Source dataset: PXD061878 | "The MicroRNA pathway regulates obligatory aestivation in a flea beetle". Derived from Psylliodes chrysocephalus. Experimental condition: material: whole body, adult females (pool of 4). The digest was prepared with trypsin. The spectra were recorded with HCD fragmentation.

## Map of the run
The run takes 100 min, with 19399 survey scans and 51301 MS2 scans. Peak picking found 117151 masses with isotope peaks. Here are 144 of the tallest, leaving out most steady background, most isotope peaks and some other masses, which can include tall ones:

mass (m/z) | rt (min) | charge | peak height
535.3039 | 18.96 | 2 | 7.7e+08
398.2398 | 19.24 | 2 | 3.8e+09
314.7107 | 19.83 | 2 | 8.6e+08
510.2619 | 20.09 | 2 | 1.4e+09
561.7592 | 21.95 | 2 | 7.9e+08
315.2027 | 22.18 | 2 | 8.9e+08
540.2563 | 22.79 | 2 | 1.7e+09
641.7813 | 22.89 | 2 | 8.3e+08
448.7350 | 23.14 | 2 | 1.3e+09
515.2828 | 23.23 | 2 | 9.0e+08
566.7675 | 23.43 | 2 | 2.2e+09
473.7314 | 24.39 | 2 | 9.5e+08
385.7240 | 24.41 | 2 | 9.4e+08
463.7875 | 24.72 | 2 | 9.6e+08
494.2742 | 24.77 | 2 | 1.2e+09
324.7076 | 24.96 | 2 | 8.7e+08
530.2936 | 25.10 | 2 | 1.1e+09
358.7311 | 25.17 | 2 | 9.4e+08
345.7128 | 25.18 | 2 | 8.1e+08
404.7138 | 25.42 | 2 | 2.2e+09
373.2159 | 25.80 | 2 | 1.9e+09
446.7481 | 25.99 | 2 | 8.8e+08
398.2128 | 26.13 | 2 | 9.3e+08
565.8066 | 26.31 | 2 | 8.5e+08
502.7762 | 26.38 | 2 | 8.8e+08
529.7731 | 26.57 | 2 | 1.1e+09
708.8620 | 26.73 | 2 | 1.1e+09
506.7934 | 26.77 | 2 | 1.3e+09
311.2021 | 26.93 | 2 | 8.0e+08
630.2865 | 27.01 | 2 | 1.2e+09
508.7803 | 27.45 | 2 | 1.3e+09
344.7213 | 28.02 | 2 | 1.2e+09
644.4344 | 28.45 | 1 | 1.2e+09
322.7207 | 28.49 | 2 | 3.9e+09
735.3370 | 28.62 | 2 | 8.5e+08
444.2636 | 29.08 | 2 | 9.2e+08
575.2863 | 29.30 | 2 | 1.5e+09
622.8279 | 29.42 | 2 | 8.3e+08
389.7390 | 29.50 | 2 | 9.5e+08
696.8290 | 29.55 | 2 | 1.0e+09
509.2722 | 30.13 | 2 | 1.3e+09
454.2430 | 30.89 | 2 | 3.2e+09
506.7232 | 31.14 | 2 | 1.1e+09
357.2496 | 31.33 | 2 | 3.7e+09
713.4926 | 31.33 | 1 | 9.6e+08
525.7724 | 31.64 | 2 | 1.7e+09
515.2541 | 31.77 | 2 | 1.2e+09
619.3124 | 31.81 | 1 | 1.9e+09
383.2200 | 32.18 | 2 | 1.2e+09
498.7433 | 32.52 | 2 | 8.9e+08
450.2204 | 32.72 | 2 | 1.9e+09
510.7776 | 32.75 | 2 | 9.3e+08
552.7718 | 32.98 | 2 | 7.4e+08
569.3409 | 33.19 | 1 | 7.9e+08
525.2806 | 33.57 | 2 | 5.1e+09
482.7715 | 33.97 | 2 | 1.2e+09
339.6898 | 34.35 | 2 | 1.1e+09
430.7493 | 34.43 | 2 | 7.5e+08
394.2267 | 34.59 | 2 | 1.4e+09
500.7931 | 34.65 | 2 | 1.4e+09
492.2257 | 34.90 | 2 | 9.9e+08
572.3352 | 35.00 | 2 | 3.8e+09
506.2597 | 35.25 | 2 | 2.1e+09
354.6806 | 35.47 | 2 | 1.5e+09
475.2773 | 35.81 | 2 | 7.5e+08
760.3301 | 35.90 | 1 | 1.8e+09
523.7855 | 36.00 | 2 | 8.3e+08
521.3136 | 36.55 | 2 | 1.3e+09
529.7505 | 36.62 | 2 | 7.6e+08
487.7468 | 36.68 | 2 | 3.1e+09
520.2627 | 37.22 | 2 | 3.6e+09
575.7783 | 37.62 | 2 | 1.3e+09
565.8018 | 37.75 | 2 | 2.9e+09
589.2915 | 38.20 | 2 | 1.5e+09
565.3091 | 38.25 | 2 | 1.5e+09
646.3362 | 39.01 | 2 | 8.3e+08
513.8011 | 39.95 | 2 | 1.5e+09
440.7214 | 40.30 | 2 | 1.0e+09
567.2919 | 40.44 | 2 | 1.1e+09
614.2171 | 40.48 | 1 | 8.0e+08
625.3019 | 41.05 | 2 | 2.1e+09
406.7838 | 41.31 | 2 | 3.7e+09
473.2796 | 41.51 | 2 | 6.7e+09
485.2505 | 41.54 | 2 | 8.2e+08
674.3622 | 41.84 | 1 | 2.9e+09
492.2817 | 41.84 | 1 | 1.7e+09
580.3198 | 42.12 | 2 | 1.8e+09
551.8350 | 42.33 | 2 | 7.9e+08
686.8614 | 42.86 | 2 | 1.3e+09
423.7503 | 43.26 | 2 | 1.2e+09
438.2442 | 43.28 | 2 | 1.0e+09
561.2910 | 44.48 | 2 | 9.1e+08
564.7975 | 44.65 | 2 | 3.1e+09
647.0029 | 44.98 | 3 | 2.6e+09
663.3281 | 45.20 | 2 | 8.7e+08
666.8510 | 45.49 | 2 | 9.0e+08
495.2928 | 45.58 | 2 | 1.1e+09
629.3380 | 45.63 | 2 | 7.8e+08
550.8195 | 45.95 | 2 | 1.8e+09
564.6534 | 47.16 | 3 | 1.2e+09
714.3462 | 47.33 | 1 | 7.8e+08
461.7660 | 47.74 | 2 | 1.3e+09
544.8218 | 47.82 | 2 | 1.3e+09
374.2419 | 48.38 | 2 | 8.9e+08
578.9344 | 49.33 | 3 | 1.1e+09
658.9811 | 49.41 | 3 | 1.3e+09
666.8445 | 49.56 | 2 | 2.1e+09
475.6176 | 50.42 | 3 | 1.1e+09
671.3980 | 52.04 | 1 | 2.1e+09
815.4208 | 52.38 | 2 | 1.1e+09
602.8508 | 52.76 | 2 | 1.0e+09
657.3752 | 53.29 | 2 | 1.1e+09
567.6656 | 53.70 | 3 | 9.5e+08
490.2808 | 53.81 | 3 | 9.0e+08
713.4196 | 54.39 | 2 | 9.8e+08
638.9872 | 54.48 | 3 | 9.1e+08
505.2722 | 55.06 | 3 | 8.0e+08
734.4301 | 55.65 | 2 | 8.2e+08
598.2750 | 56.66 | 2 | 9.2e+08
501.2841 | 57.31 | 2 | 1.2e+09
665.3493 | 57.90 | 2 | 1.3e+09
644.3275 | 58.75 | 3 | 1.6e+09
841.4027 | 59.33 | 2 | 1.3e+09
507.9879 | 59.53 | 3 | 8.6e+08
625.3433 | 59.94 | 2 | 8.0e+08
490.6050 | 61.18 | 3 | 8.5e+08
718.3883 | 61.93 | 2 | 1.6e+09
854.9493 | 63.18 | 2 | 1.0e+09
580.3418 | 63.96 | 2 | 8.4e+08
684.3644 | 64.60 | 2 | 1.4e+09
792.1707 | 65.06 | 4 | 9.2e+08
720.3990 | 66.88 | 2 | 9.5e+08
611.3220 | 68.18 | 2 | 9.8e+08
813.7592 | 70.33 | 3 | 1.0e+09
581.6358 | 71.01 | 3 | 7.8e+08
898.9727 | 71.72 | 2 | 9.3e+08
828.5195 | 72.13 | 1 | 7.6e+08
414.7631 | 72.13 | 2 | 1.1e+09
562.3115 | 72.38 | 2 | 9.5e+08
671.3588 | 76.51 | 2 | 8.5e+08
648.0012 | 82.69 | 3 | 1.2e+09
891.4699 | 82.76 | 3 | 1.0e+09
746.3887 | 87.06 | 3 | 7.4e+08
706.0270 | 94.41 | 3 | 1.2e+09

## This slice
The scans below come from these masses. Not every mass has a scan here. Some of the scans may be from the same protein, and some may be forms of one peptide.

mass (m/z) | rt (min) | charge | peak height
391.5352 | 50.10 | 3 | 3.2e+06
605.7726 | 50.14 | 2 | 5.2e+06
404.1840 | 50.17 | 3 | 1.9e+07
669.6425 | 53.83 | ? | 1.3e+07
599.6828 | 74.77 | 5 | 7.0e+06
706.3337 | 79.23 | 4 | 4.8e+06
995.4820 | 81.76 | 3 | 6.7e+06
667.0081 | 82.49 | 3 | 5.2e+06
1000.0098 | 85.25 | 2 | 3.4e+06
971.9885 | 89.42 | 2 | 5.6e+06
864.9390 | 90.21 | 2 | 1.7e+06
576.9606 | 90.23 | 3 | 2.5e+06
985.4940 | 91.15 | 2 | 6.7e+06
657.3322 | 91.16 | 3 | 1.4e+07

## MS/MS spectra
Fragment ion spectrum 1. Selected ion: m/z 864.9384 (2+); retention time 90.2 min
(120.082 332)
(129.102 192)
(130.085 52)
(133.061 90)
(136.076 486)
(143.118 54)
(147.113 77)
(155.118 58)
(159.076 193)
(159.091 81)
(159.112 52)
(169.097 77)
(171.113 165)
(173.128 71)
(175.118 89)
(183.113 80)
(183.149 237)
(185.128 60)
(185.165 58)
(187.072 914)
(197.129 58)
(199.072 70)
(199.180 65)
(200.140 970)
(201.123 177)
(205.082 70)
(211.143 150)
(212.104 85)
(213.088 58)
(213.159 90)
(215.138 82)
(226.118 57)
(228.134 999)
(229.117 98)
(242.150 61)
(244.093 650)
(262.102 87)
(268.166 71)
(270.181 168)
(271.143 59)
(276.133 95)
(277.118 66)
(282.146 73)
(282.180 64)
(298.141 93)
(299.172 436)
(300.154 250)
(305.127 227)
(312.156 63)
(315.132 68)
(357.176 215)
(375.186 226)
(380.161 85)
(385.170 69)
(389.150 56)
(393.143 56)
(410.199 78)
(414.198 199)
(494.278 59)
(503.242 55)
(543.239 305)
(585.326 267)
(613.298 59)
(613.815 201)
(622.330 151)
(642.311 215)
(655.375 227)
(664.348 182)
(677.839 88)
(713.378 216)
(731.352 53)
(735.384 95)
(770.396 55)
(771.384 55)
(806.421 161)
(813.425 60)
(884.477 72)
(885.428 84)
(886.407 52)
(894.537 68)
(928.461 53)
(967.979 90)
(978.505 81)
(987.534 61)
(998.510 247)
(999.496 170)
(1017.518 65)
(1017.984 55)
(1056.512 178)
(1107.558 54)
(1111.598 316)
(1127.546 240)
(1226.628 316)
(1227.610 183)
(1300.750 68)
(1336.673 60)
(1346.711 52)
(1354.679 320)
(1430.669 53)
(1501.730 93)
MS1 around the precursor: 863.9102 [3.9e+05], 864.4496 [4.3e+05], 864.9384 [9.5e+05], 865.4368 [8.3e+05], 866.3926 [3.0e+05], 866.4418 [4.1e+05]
Explained peaks: 205.082 y2, 262.102 y3, 375.186 y4, 503.242 y5, 731.352 y7, 1501.730 y14, 228.134 b2, 299.172 b3, 414.198 b4, 543.239 b5, 642.311 b6, 770.396 b7, 885.428 b8, 998.510 b9, 1111.598 b10, 1226.628 b11, 613.815 b11++, 1354.679 b12, 677.839 b12++, 187.072 y2-H2O, 244.093 y3-H2O, 357.176 y4-H2O, 282.146 b3-NH3, 1336.673 b12-H2O, 200.140 a2, 143.118 internal-IG-CO, 171.113 internal-IG, 185.128 internal-LA, 201.123 internal-EV-CO, 229.117 internal-EV, 242.150 internal-QI, 300.154 internal-LAD
Best candidate: NLADEVKDLLDQIGEG - confident
From: Myosin heavy chain, muscle (PSYICH_LOCUS1747, A0A9P0CBR1)

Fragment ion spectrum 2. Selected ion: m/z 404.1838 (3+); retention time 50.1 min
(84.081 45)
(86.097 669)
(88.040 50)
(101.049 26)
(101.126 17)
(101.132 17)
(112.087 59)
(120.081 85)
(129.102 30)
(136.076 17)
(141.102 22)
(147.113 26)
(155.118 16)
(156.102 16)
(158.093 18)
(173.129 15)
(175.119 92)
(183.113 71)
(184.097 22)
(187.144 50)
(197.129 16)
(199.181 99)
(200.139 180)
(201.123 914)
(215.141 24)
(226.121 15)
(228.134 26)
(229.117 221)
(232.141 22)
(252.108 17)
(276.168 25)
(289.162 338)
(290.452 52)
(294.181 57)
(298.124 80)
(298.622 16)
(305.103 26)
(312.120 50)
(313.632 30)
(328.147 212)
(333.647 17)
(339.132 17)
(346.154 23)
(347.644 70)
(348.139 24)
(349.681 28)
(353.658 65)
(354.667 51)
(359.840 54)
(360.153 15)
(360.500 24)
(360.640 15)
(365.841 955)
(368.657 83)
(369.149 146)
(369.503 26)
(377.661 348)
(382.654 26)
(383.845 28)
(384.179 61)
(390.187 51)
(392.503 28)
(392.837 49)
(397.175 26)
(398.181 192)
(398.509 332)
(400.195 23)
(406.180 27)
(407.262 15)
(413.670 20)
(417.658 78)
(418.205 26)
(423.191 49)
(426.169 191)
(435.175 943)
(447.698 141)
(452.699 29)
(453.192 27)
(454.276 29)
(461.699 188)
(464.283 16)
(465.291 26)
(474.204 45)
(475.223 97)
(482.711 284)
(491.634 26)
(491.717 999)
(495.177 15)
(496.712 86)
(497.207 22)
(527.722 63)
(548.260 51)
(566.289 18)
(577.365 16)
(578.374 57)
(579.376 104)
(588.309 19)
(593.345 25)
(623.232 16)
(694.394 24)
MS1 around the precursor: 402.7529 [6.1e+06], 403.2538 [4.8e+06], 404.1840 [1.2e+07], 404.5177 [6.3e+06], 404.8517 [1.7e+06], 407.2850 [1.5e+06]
Explained peaks: 175.119 y1, 232.141 y2, 289.162 y3, 418.205 y4, 475.223 y5, 588.309 y6, 435.175 y8++, 290.452 y8+++, 491.717 y9++, 328.147 y9+++, 548.260 y10++, 365.841 y10+++, 229.117 b2, 495.177 b4, 623.232 b5, 158.093 y1-NH3, 400.195 y4-H2O, 349.681 y7-H2O++, 426.169 y8-H2O++, 482.711 y9-H2O++, 88.040 a1, 201.123 a2, 398.181 precursor-H2O+++, 398.509 precursor-NH3+++, 86.097 immonium L/I, 112.087 immonium R-NH3
Best candidate: DLLDQIGEGGR and a calcium ion in place of two protons (+37.947 Da), position not fixed by the fragments - fairly confident
From: Myosin heavy chain, muscle (PSYICH_LOCUS1747, A0A9P0CBR1)

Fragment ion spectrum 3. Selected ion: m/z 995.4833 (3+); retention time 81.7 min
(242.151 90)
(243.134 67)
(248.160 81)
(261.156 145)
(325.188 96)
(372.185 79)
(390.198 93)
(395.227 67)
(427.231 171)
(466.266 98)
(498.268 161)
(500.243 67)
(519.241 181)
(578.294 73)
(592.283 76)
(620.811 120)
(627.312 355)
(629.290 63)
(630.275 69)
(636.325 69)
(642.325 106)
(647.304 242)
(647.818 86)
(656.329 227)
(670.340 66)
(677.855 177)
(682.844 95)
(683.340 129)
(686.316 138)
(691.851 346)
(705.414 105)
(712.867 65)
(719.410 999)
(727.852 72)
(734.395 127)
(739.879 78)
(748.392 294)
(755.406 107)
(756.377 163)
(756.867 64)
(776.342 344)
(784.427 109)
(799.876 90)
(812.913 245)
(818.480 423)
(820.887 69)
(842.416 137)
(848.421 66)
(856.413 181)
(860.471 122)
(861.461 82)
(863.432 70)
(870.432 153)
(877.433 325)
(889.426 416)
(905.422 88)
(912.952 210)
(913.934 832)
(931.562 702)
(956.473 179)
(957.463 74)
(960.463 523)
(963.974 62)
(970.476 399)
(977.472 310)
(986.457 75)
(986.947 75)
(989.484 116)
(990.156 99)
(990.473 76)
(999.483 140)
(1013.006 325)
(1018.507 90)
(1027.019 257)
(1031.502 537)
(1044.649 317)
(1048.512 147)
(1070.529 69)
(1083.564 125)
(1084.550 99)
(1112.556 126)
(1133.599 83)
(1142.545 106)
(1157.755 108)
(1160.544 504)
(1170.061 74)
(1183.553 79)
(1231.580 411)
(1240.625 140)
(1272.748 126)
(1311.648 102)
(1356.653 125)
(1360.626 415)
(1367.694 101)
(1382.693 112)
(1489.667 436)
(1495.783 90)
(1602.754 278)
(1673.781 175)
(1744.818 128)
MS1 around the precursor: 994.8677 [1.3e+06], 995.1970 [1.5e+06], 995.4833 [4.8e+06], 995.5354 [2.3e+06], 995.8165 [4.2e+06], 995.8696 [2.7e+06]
Explained peaks: 261.156 y2, 390.198 y3, 519.241 y4, 647.304 y5, 776.342 y6, 889.426 y7, 960.463 y8, 1031.502 y9, 1160.544 y10, 1231.580 y11, 1360.626 y12, 1489.667 y13, 1602.754 y14, 1673.781 y15, 1744.818 y16, 427.231 b3, 498.268 b4, 627.312 b5, 755.406 b6, 870.432 b7, 999.483 b8, 500.243 b8++, 1112.556 b9, 1240.625 b10, 620.811 b10++, 1311.648 b11, 656.329 b11++, 1382.693 b12, 691.851 b12++, 1495.783 b13, 748.392 b13++, 812.913 b14++, 877.433 b15++, 912.952 b16++, 977.472 b17++, 1048.512 b19++, 372.185 y3-H2O, 629.290 y5-H2O, 630.275 y5-NH3, 1142.545 y10-H2O, 647.818 b11-NH3++, 682.844 b12-H2O++, 683.340 b12-NH3++, 739.879 b13-NH3++, 989.484 precursor-H2O+++, 242.151 internal-LQ, 243.134 internal-LE
Best candidate: [Formyl]-RLEAEKDELQAALEEAEAALEQEENK - doubtful
From: Myosin heavy chain, muscle (PSYICH_LOCUS1747, A0A9P0CBR1), if the peptide is right

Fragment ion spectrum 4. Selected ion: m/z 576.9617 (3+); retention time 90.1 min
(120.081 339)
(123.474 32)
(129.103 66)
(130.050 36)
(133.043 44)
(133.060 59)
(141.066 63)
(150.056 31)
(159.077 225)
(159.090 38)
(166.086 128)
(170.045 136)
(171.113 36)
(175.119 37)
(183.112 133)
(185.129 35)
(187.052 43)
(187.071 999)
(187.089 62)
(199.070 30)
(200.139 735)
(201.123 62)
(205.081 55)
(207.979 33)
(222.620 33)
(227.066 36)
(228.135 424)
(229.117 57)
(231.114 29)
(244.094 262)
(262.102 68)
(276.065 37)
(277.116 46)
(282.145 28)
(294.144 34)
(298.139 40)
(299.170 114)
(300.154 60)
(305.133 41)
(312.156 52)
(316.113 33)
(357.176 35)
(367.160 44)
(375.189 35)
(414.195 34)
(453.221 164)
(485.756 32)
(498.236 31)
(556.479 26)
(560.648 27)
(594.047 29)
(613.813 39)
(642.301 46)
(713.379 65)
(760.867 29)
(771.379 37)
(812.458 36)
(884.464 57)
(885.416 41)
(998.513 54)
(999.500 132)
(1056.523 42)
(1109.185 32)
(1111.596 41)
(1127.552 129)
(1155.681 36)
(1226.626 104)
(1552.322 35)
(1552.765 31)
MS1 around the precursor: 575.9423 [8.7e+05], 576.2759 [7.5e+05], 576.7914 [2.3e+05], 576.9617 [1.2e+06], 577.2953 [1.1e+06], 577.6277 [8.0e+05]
Same neutral mass as scan 1, at another charge and at about the same time. The peaks in common include scan 1's b8, b9, b10, b11, b11++, y2, y3 and y4.
Explained peaks: 205.081 y2, 262.102 y3, 375.189 y4, 228.135 b2, 299.170 b3, 414.195 b4, 642.301 b6, 885.416 b8, 998.513 b9, 1111.596 b10, 1226.626 b11, 613.813 b11++, 187.071 y2-H2O, 244.094 y3-H2O, 357.176 y4-H2O, 282.145 b3-NH3, 200.139 a2, 171.113 internal-IG, 185.129 internal-LA, 201.123 internal-EV-CO, 229.117 internal-EV, 300.154 internal-LAD, 316.113 internal-ADE
Best candidate: NLADEVKDLLDQIGEG - confident
From: Myosin heavy chain, muscle (PSYICH_LOCUS1747, A0A9P0CBR1)

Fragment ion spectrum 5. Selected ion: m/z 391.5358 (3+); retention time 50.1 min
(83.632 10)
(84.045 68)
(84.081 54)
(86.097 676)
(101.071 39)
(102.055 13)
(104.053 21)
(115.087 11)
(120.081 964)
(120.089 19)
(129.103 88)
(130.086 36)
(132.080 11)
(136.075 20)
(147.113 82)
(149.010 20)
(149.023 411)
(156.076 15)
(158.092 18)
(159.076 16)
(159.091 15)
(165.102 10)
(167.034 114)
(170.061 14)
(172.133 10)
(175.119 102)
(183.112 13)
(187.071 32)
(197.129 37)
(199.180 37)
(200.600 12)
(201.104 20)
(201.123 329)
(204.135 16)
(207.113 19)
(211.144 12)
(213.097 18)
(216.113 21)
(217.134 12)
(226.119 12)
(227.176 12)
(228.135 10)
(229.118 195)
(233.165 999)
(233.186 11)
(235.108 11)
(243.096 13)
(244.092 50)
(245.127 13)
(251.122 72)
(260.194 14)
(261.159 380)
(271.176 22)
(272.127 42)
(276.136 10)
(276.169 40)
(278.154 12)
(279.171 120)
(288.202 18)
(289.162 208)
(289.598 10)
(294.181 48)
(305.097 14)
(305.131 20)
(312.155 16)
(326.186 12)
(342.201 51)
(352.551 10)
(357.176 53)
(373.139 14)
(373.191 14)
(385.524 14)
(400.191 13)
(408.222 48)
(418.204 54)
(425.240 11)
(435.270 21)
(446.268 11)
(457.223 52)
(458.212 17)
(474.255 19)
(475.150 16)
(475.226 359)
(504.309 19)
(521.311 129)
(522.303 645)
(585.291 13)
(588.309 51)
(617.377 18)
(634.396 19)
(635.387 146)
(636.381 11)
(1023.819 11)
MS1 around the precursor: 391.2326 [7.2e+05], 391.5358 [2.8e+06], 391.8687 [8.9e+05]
Relative to scan 2, this peptide measures about 37.94 Da lighter. Shared peaks include that scan's b2, y1, y3, y4, y5 and y6. Moved by the same mass: scan 2's b5 to 585.291.
Explained peaks: 175.119 y1, 289.162 y3, 418.204 y4, 475.226 y5, 588.309 y6, 229.118 b2, 342.201 b3, 585.291 b5, 158.092 y1-NH3, 400.191 y4-H2O, 200.600 y4-H2O++, 201.123 a2, 244.092 internal-GEG, 357.176 internal-LDQ, 84.045 immonium E-H2O, 86.097 immonium L/I, 101.071 immonium Q, 102.055 immonium E
Best candidate: DLLDQIGEGGR - confident
From: Myosin heavy chain, muscle (PSYICH_LOCUS1747, A0A9P0CBR1)

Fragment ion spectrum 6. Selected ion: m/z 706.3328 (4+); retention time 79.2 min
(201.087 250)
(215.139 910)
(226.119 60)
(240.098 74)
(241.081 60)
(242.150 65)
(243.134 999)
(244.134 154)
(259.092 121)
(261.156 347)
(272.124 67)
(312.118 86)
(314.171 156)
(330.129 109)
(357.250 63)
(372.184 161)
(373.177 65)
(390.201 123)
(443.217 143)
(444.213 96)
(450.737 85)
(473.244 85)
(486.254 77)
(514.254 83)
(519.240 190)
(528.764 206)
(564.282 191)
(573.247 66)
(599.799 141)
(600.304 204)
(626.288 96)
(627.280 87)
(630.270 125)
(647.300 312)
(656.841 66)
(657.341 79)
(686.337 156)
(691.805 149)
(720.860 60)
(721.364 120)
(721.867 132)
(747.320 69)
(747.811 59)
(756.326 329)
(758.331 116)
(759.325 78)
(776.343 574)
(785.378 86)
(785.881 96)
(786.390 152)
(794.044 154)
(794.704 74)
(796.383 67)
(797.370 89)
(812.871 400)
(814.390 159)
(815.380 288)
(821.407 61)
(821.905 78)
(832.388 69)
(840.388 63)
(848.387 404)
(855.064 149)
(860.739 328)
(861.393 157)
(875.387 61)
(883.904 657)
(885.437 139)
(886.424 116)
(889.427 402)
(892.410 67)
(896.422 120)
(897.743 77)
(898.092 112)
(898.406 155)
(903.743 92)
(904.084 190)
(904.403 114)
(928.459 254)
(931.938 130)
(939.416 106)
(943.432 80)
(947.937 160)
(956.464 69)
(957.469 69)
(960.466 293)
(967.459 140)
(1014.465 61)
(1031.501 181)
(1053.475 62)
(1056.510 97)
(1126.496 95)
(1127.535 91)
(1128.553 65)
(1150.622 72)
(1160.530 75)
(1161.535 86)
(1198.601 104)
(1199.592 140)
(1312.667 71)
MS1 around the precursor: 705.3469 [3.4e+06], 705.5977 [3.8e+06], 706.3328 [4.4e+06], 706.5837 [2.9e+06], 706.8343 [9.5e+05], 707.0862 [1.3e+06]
Explained peaks: 261.156 y2, 390.201 y3, 519.240 y4, 647.300 y5, 776.343 y6, 889.427 y7, 960.466 y8, 1031.501 y9, 627.280 y11++, 691.805 y12++, 756.326 y13++, 812.871 y14++, 848.387 y15++, 883.904 y16++, 947.937 y17++, 794.044 y21+++, 860.739 y23+++, 903.743 y24+++, 243.134 b2, 314.171 b3, 443.217 b4, 686.337 b6, 815.380 b7, 928.459 b8, 1056.510 b9, 528.764 b9++, 564.282 b10++, 1198.601 b11, 599.799 b11++, 720.860 b13++, 785.378 b14++, 896.422 b16++, 931.938 b17++, 967.459 b18++, 244.134 y2-NH3, 372.184 y3-H2O, 373.177 y3-NH3, 630.270 y5-NH3, 758.331 y6-H2O, 759.325 y6-NH3, 943.432 y8-NH3, 1014.465 y9-NH3, 747.320 y13-H2O++, 747.811 y13-NH3++, 875.387 y16-NH3++, 939.416 y17-NH3++, 797.370 b7-H2O, 215.139 a2, 201.087 internal-EA, 241.081 internal-EE-H2O, 242.150 internal-LQ, 259.092 internal-EE, 312.118 internal-EAE-H2O, 330.129 internal-EAE, 486.254 internal-KDEL, 600.304 b11++ 13C, 785.881 b14++ 13C, 904.084 y24+++ 13C
Best candidate: LEAEKDELQAALEEAEAALEQEENK with a sodium ion in place of a proton (+21.982 Da) (unlocalised) - fairly confident
From: Myosin heavy chain, muscle (PSYICH_LOCUS1747, A0A9P0CBR1)

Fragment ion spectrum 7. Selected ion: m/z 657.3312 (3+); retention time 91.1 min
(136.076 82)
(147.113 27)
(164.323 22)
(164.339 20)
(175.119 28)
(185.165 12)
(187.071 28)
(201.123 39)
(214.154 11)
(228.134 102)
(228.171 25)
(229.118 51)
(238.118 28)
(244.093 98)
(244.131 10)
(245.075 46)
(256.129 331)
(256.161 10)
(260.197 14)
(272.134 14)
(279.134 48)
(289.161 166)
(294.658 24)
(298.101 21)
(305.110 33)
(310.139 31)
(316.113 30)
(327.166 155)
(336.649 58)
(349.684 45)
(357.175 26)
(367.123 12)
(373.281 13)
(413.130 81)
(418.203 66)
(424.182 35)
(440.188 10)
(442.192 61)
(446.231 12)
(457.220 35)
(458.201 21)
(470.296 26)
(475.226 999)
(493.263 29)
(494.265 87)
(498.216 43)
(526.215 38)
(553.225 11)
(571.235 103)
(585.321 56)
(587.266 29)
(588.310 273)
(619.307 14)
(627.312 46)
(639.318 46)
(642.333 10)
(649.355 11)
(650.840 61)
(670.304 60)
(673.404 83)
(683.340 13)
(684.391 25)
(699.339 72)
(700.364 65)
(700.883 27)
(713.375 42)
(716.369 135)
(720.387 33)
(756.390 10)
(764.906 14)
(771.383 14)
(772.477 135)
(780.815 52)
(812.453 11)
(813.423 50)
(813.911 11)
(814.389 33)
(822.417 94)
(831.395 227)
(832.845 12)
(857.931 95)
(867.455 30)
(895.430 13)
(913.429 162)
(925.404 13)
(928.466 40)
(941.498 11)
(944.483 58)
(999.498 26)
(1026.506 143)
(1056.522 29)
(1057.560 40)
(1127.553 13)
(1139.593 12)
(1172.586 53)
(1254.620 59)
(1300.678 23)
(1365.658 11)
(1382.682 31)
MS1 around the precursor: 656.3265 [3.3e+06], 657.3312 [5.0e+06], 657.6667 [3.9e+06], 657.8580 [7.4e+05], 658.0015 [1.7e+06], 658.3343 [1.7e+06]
Compared with scan 5, this peptide measures about 797.39 Da heavier. The peaks in common include that scan's y1, y3, y4, y5 and y6. Moved by the same mass: that scan's b2 to 1026.506 (b9 here), b3 to 1139.593 (b10 here), b5 to 1382.682 (b12 here).
Explained peaks: 175.119 y1, 289.161 y3, 418.203 y4, 475.226 y5, 238.118 y5++, 588.310 y6, 294.658 y6++, 716.369 y7, 831.395 y8, 944.483 y9, 1057.560 y10, 1172.586 y11, 1300.678 y12, 650.840 y12++, 764.906 y14++, 822.417 y15++, 857.931 y16++, 256.129 b2, 327.166 b3, 442.192 b4, 571.235 b5, 670.304 b6, 913.429 b8, 457.220 b8++, 1026.506 b9, 1139.593 b10, 1254.620 b11, 1382.682 b12, 272.134 y3-NH3, 458.201 y5-NH3, 699.339 y7-NH3, 349.684 y7-H2O++, 642.333 y12-NH3++, 756.390 y14-NH3++, 813.911 y15-NH3++, 310.139 b3-NH3, 424.182 b4-H2O, 553.225 b5-H2O, 619.307 b11-NH3++, 1365.658 b12-NH3, 228.134 a2, 187.071 internal-AD, 201.123 internal-EV-CO, 228.171 internal-VK, 229.118 internal-EV, 244.093 internal-DQ, 244.131 internal-KD, 245.075 internal-DE, 298.101 internal-ADE-H2O, 316.113 internal-ADE, 357.175 internal-LDQ, 470.296 internal-KDLL
Best candidate: [Formyl]-NLADEVKDLLDQIGEGGR - fairly confident
From: Myosin heavy chain, muscle (PSYICH_LOCUS1747, A0A9P0CBR1)

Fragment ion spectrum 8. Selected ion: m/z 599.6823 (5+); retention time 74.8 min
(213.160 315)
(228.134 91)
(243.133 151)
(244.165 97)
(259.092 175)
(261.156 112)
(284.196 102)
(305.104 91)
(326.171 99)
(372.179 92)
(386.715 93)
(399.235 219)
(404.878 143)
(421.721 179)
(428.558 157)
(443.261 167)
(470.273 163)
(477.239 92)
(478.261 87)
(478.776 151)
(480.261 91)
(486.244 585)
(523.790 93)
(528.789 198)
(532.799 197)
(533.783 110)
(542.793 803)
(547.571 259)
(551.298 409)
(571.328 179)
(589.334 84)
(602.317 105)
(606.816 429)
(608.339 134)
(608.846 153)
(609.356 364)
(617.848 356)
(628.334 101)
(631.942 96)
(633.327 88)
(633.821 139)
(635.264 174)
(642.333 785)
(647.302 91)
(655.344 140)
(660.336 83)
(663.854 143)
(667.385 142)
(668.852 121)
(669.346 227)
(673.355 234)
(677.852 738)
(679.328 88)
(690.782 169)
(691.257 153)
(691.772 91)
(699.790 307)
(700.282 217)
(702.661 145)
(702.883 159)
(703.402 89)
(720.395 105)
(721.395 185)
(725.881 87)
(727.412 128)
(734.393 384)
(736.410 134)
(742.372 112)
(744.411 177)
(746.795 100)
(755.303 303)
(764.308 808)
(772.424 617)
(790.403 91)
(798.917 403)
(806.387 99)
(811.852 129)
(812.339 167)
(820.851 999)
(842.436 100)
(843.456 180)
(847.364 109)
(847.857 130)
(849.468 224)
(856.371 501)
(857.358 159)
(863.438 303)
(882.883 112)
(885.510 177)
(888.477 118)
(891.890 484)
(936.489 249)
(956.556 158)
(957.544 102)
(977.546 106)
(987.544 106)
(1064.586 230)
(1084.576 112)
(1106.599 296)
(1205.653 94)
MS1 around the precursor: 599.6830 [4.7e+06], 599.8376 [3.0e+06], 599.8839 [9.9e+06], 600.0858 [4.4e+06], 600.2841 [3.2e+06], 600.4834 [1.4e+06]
Explained peaks: 261.156 y2, 647.302 y5, 635.264 y11++, 699.790 y12++, 764.308 y13++, 820.851 y14++, 856.371 y15++, 891.890 y16++, 399.235 b3, 470.273 b4, 727.412 b6, 842.436 b7, 421.721 b7++, 486.244 b8++, 606.816 b10++, 404.878 b10+++, 642.333 b11++, 428.558 b11+++, 677.852 b12++, 734.393 b13++, 798.917 b14++, 863.438 b15++, 690.782 y12-H2O++, 755.303 y13-H2O++, 811.852 y14-H2O++, 812.339 y14-NH3++, 847.364 y15-H2O++, 847.857 y15-NH3++, 882.883 y16-H2O++, 477.239 b8-H2O++, 533.783 b9-H2O++, 633.327 b11-H2O++, 633.821 b11-NH3++, 668.852 b12-H2O++, 669.346 b12-NH3++, 725.881 b13-NH3++, 790.403 b14-NH3++, 243.133 internal-LE, 259.092 internal-EE, 372.179 internal-LEE
Best candidate: RLEAEKDELQAALEEAEAALEQEENK and a calcium ion in place of two protons (+37.947 Da), position not fixed by the fragments - fairly confident
From: Myosin heavy chain, muscle (PSYICH_LOCUS1747, A0A9P0CBR1)

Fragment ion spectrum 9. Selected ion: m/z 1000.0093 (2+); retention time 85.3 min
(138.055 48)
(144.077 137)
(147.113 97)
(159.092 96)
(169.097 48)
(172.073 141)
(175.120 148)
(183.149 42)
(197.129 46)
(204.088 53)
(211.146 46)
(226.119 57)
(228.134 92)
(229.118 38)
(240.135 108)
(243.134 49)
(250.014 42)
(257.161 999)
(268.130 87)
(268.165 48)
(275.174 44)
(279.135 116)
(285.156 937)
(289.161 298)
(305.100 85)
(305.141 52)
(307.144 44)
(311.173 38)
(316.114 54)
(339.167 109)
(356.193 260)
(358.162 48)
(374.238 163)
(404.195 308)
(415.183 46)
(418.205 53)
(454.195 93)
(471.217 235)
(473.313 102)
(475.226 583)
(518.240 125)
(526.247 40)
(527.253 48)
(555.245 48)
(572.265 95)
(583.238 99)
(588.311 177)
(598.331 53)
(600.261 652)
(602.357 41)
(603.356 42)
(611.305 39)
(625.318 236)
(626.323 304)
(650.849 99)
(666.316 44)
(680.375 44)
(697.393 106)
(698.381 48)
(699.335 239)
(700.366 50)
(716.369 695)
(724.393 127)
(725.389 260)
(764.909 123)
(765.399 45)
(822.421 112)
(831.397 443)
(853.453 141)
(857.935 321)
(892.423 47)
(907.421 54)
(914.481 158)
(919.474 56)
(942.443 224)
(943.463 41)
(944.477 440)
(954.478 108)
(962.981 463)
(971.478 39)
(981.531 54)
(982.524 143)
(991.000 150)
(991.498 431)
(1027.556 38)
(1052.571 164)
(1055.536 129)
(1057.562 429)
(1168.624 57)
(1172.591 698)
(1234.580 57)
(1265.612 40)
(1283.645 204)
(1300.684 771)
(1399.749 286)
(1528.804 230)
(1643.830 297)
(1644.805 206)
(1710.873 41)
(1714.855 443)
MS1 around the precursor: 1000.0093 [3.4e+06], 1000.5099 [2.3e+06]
Relative to scan 7, the neutral mass is about 29.03 Da heavier. The peaks in common include that scan's y9, y10, y11, y12, y12++, y14++, y15++ and y16++. Shifted by that mass: that scan's b2 to 285.156, b3 to 356.193, b4 to 471.217, b5 to 600.261, b6 to 699.335.
Explained peaks: 175.120 y1, 289.161 y3, 418.205 y4, 475.226 y5, 588.311 y6, 716.369 y7, 831.397 y8, 944.477 y9, 1057.562 y10, 1172.591 y11, 1300.684 y12, 650.849 y12++, 1399.749 y13, 1528.804 y14, 764.909 y14++, 1643.830 y15, 822.421 y15++, 1714.855 y16, 857.935 y16++, 914.481 y17++, 172.073 b1, 285.156 b2, 356.193 b3, 471.217 b4, 600.261 b5, 699.335 b6, 942.443 b8, 1055.536 b9, 1168.624 b10, 1283.645 b11, 1710.873 b15, 268.130 b2-NH3, 339.167 b3-NH3, 454.195 b4-NH3, 583.238 b5-NH3, 144.077 a1, 257.161 a2, 572.265 a5, 991.000 precursor-H2O++, 991.498 precursor-NH3++, 229.118 internal-EV, 316.114 internal-ADE, 415.183 internal-ADEV
Best candidate: [Carbamidomethyl]-NLADEVKDLLDQIGEGGR - leaning
From: Myosin heavy chain, muscle (PSYICH_LOCUS1747, A0A9P0CBR1), if the peptide is right

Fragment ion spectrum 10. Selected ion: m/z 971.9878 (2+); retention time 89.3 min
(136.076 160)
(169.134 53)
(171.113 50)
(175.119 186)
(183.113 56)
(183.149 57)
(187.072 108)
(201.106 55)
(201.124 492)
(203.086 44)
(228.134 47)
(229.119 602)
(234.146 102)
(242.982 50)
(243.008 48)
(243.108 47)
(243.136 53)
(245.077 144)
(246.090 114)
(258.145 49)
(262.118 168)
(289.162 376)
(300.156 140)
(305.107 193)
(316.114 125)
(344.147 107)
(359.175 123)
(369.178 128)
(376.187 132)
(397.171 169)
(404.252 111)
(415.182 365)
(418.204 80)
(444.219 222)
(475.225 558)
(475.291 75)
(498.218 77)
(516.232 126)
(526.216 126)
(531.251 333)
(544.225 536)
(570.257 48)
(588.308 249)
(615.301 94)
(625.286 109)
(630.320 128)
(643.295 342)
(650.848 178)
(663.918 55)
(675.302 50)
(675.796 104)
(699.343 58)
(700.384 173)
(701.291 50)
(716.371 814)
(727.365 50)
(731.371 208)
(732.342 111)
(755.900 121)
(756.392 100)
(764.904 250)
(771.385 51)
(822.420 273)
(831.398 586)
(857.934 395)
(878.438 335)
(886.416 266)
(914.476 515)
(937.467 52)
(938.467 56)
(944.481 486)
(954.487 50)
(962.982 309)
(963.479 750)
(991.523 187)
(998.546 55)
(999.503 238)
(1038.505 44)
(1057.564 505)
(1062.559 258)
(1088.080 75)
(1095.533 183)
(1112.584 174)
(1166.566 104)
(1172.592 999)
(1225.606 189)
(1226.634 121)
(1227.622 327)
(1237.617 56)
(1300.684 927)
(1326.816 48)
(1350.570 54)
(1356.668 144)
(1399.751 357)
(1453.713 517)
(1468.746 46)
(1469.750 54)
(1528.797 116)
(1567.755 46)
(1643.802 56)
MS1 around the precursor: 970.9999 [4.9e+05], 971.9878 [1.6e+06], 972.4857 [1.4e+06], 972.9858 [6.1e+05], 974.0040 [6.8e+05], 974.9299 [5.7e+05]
Against scan 7, this peptide measures about 27.01 Da lighter. Recurring here: scan 7's y9, y10, y11, y12, y12++, y14++, y15++ and y16++. Moved by the same mass: that scan's b2 to 229.119, b3 to 300.156, b4 to 415.182, b5 to 544.225, b6 to 643.295.
Explained peaks: 175.119 y1, 289.162 y3, 418.204 y4, 475.225 y5, 588.308 y6, 716.371 y7, 831.398 y8, 944.481 y9, 1057.564 y10, 1172.592 y11, 1300.684 y12, 650.848 y12++, 1399.751 y13, 700.384 y13++, 1528.797 y14, 764.904 y14++, 822.420 y15++, 857.934 y16++, 914.476 y17++, 229.119 b2, 300.156 b3, 415.182 b4, 544.225 b5, 643.295 b6, 771.385 b7, 886.416 b8, 999.503 b9, 1112.584 b10, 1227.622 b11, 1468.746 b13, 699.343 y7-NH3, 755.900 y14-H2O++, 756.392 y14-NH3++, 397.171 b4-H2O, 526.216 b5-H2O, 625.286 b6-H2O, 201.124 a2, 516.232 a5, 615.301 a6, 962.982 precursor-H2O++, 963.479 precursor-NH3++, 171.113 internal-IG, 187.072 internal-AD, 245.077 internal-DE, 316.114 internal-ADE, 344.147 internal-DEV, 1469.750 b13 13C
Best candidate: N[Deamidated]LADEVKDLLDQIGEGGR - confident
From: Myosin heavy chain, muscle (PSYICH_LOCUS1747, A0A9P0CBR1)

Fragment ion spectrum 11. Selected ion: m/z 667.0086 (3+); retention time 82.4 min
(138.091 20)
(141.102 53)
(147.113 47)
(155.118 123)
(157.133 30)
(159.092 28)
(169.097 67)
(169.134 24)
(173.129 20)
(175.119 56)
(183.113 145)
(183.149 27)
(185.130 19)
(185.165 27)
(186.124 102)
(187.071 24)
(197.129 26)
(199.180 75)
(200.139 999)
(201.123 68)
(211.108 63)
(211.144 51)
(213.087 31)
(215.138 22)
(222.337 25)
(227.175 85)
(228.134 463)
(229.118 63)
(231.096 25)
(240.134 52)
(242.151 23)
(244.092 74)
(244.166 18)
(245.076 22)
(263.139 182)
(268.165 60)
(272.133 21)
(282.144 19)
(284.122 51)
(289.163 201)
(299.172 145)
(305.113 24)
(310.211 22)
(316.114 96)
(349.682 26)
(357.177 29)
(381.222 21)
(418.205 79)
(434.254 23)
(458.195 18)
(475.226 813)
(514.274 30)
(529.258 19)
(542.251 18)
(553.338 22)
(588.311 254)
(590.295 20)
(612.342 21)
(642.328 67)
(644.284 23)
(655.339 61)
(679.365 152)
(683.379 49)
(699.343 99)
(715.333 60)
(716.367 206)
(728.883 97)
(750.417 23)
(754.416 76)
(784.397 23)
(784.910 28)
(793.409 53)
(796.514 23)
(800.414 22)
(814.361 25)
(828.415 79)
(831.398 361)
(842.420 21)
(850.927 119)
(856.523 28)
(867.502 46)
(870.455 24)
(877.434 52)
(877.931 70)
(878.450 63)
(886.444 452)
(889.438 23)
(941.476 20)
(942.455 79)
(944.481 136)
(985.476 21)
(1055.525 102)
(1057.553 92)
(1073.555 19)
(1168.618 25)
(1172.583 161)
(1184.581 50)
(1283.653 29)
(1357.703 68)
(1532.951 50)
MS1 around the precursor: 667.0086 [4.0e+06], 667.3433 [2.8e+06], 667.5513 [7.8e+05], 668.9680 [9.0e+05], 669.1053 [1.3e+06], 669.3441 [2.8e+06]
Against scan 7, the neutral mass is about 29.03 Da heavier. Recurring here: scan 7's y4, y5, y6, y7, y8, y9, y10 and y11. Moved by the same mass: scan 7's b8 to 942.455, b9 to 1055.525, b10 to 1168.618, b11 to 1283.653.
Explained peaks: 175.119 y1, 289.163 y3, 418.205 y4, 475.226 y5, 588.311 y6, 716.367 y7, 831.398 y8, 944.481 y9, 1057.553 y10, 1172.583 y11, 1357.703 y12, 679.365 y12++, 728.883 y13++, 793.409 y14++, 850.927 y15++, 886.444 y16++, 228.134 b2, 299.172 b3, 942.455 b8, 1055.525 b9, 1168.618 b10, 1283.653 b11, 642.328 b11++, 272.133 y3-NH3, 458.195 y5-NH3, 699.343 y7-NH3, 349.682 y7-H2O++, 814.361 y8-NH3, 842.420 y15-NH3++, 877.434 y16-H2O++, 877.931 y16-NH3++, 211.108 b2-NH3, 282.144 b3-NH3, 200.139 a2, 157.133 internal-LA-CO, 185.130 internal-LA, 187.071 internal-AD, 199.180 internal-LL-CO, 201.123 internal-EV-CO, 227.175 internal-LL, 229.118 internal-EV, 242.151 internal-QI, 244.092 internal-DQ, 245.076 internal-DE, 316.114 internal-ADE, 357.177 internal-LDQ, 529.258 internal-DEVK[Carbamidomethyl]
Best candidate: NLADEVK[Carbamidomethyl]DLLDQIGEGGR - fairly confident
From: Myosin heavy chain, muscle (PSYICH_LOCUS1747, A0A9P0CBR1)

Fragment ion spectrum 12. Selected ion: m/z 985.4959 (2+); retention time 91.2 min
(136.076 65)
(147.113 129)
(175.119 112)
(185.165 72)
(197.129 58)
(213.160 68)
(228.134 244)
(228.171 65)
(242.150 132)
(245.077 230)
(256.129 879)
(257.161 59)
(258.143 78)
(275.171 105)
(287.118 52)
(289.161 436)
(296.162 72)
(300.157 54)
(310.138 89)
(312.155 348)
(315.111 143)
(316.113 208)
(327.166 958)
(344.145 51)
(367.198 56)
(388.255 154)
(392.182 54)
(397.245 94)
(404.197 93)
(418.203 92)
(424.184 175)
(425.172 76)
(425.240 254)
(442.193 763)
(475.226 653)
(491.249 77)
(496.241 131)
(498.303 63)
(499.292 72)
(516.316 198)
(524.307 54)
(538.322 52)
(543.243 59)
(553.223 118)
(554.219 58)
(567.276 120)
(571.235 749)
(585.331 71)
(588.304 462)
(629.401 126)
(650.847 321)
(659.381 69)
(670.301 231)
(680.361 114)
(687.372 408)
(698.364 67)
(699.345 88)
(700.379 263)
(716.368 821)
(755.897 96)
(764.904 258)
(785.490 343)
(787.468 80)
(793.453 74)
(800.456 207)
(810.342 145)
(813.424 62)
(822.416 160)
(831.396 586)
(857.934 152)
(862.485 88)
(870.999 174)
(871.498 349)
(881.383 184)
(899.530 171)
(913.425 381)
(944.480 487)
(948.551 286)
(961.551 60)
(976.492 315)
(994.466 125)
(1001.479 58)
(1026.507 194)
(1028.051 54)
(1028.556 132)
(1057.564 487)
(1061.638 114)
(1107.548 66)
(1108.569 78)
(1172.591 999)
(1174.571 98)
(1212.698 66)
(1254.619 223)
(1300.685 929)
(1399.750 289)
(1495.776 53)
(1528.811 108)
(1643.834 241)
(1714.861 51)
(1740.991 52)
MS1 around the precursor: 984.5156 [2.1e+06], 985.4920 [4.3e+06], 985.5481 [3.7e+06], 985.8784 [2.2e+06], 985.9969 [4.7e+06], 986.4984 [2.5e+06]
Same neutral mass as scan 7, at another charge and at about the same time. The peaks in common include scan 7's y9, y10, y11, y12, y12++, y14++, y15++ and y16++.
Explained peaks: 175.119 y1, 289.161 y3, 418.203 y4, 475.226 y5, 588.304 y6, 716.368 y7, 831.396 y8, 944.480 y9, 1057.564 y10, 1172.591 y11, 1300.685 y12, 650.847 y12++, 1399.750 y13, 700.379 y13++, 764.904 y14++, 1643.834 y15, 822.416 y15++, 1714.861 y16, 857.934 y16++, 256.129 b2, 327.166 b3, 442.193 b4, 571.235 b5, 670.301 b6, 913.425 b8, 1026.507 b9, 1254.619 b11, 1495.776 b13, 698.364 y7-H2O, 699.345 y7-NH3, 755.897 y14-H2O++, 310.138 b3-NH3, 424.184 b4-H2O, 553.223 b5-H2O, 228.134 a2, 543.243 a5, 976.492 precursor-H2O++, 228.171 internal-VK, 242.150 internal-QI, 245.077 internal-DE, 300.157 internal-LAD, 316.113 internal-ADE, 344.145 internal-DEV
Best candidate: [Formyl]-NLADEVKDLLDQIGEGGR - leaning
From: Myosin heavy chain, muscle (PSYICH_LOCUS1747, A0A9P0CBR1), if the peptide is right

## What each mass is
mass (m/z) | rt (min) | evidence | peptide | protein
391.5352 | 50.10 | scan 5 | DLLDQIGEGGR | Myosin heavy chain, muscle (A0A9P0CBR1)
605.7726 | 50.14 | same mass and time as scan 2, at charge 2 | DLLDQIGEGGR with a calcium ion in place of two protons (+37.947 Da); the site is not settled | Myosin heavy chain, muscle (A0A9P0CBR1)
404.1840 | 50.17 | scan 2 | DLLDQIGEGGR, carrying a calcium ion in place of two protons (+37.947 Da) at an undetermined site | Myosin heavy chain, muscle (A0A9P0CBR1)
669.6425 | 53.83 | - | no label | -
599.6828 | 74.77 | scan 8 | RLEAEKDELQAALEEAEAALEQEENK with a calcium ion in place of two protons (+37.947 Da); the site is not settled | Myosin heavy chain, muscle (A0A9P0CBR1)
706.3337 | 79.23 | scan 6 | LEAEKDELQAALEEAEAALEQEENK with a sodium ion in place of a proton (+21.982 Da); the site is not settled | Myosin heavy chain, muscle (A0A9P0CBR1)
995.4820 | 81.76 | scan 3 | [Formyl]-RLEAEKDELQAALEEAEAALEQEENK (only a guess) | Myosin heavy chain, muscle (A0A9P0CBR1), if the peptide is right
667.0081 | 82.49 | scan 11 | NLADEVK[Carbamidomethyl]DLLDQIGEGGR | Myosin heavy chain, muscle (A0A9P0CBR1)
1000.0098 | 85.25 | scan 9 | [Carbamidomethyl]-NLADEVKDLLDQIGEGGR (uncertain) | Myosin heavy chain, muscle (A0A9P0CBR1), if the peptide is right
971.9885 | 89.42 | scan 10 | N[Deamidated]LADEVKDLLDQIGEGGR | Myosin heavy chain, muscle (A0A9P0CBR1)
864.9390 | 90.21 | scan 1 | NLADEVKDLLDQIGEG | Myosin heavy chain, muscle (A0A9P0CBR1)
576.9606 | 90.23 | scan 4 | NLADEVKDLLDQIGEG | Myosin heavy chain, muscle (A0A9P0CBR1)
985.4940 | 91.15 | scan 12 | [Formyl]-NLADEVKDLLDQIGEGGR (uncertain) | Myosin heavy chain, muscle (A0A9P0CBR1), if the peptide is right
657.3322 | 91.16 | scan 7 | [Formyl]-NLADEVKDLLDQIGEGGR | Myosin heavy chain, muscle (A0A9P0CBR1)

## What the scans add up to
- Scans 1, 2, 4, 5, 6, 7, 8, 10 and 11: 5 peptides of Myosin heavy chain, muscle (PSYICH_LOCUS1747, A0A9P0CBR1). These scans cover residues 1501-1518 and 1529-1554 of its 1962 residues. Scans 3, 9 and 12 may belong here too.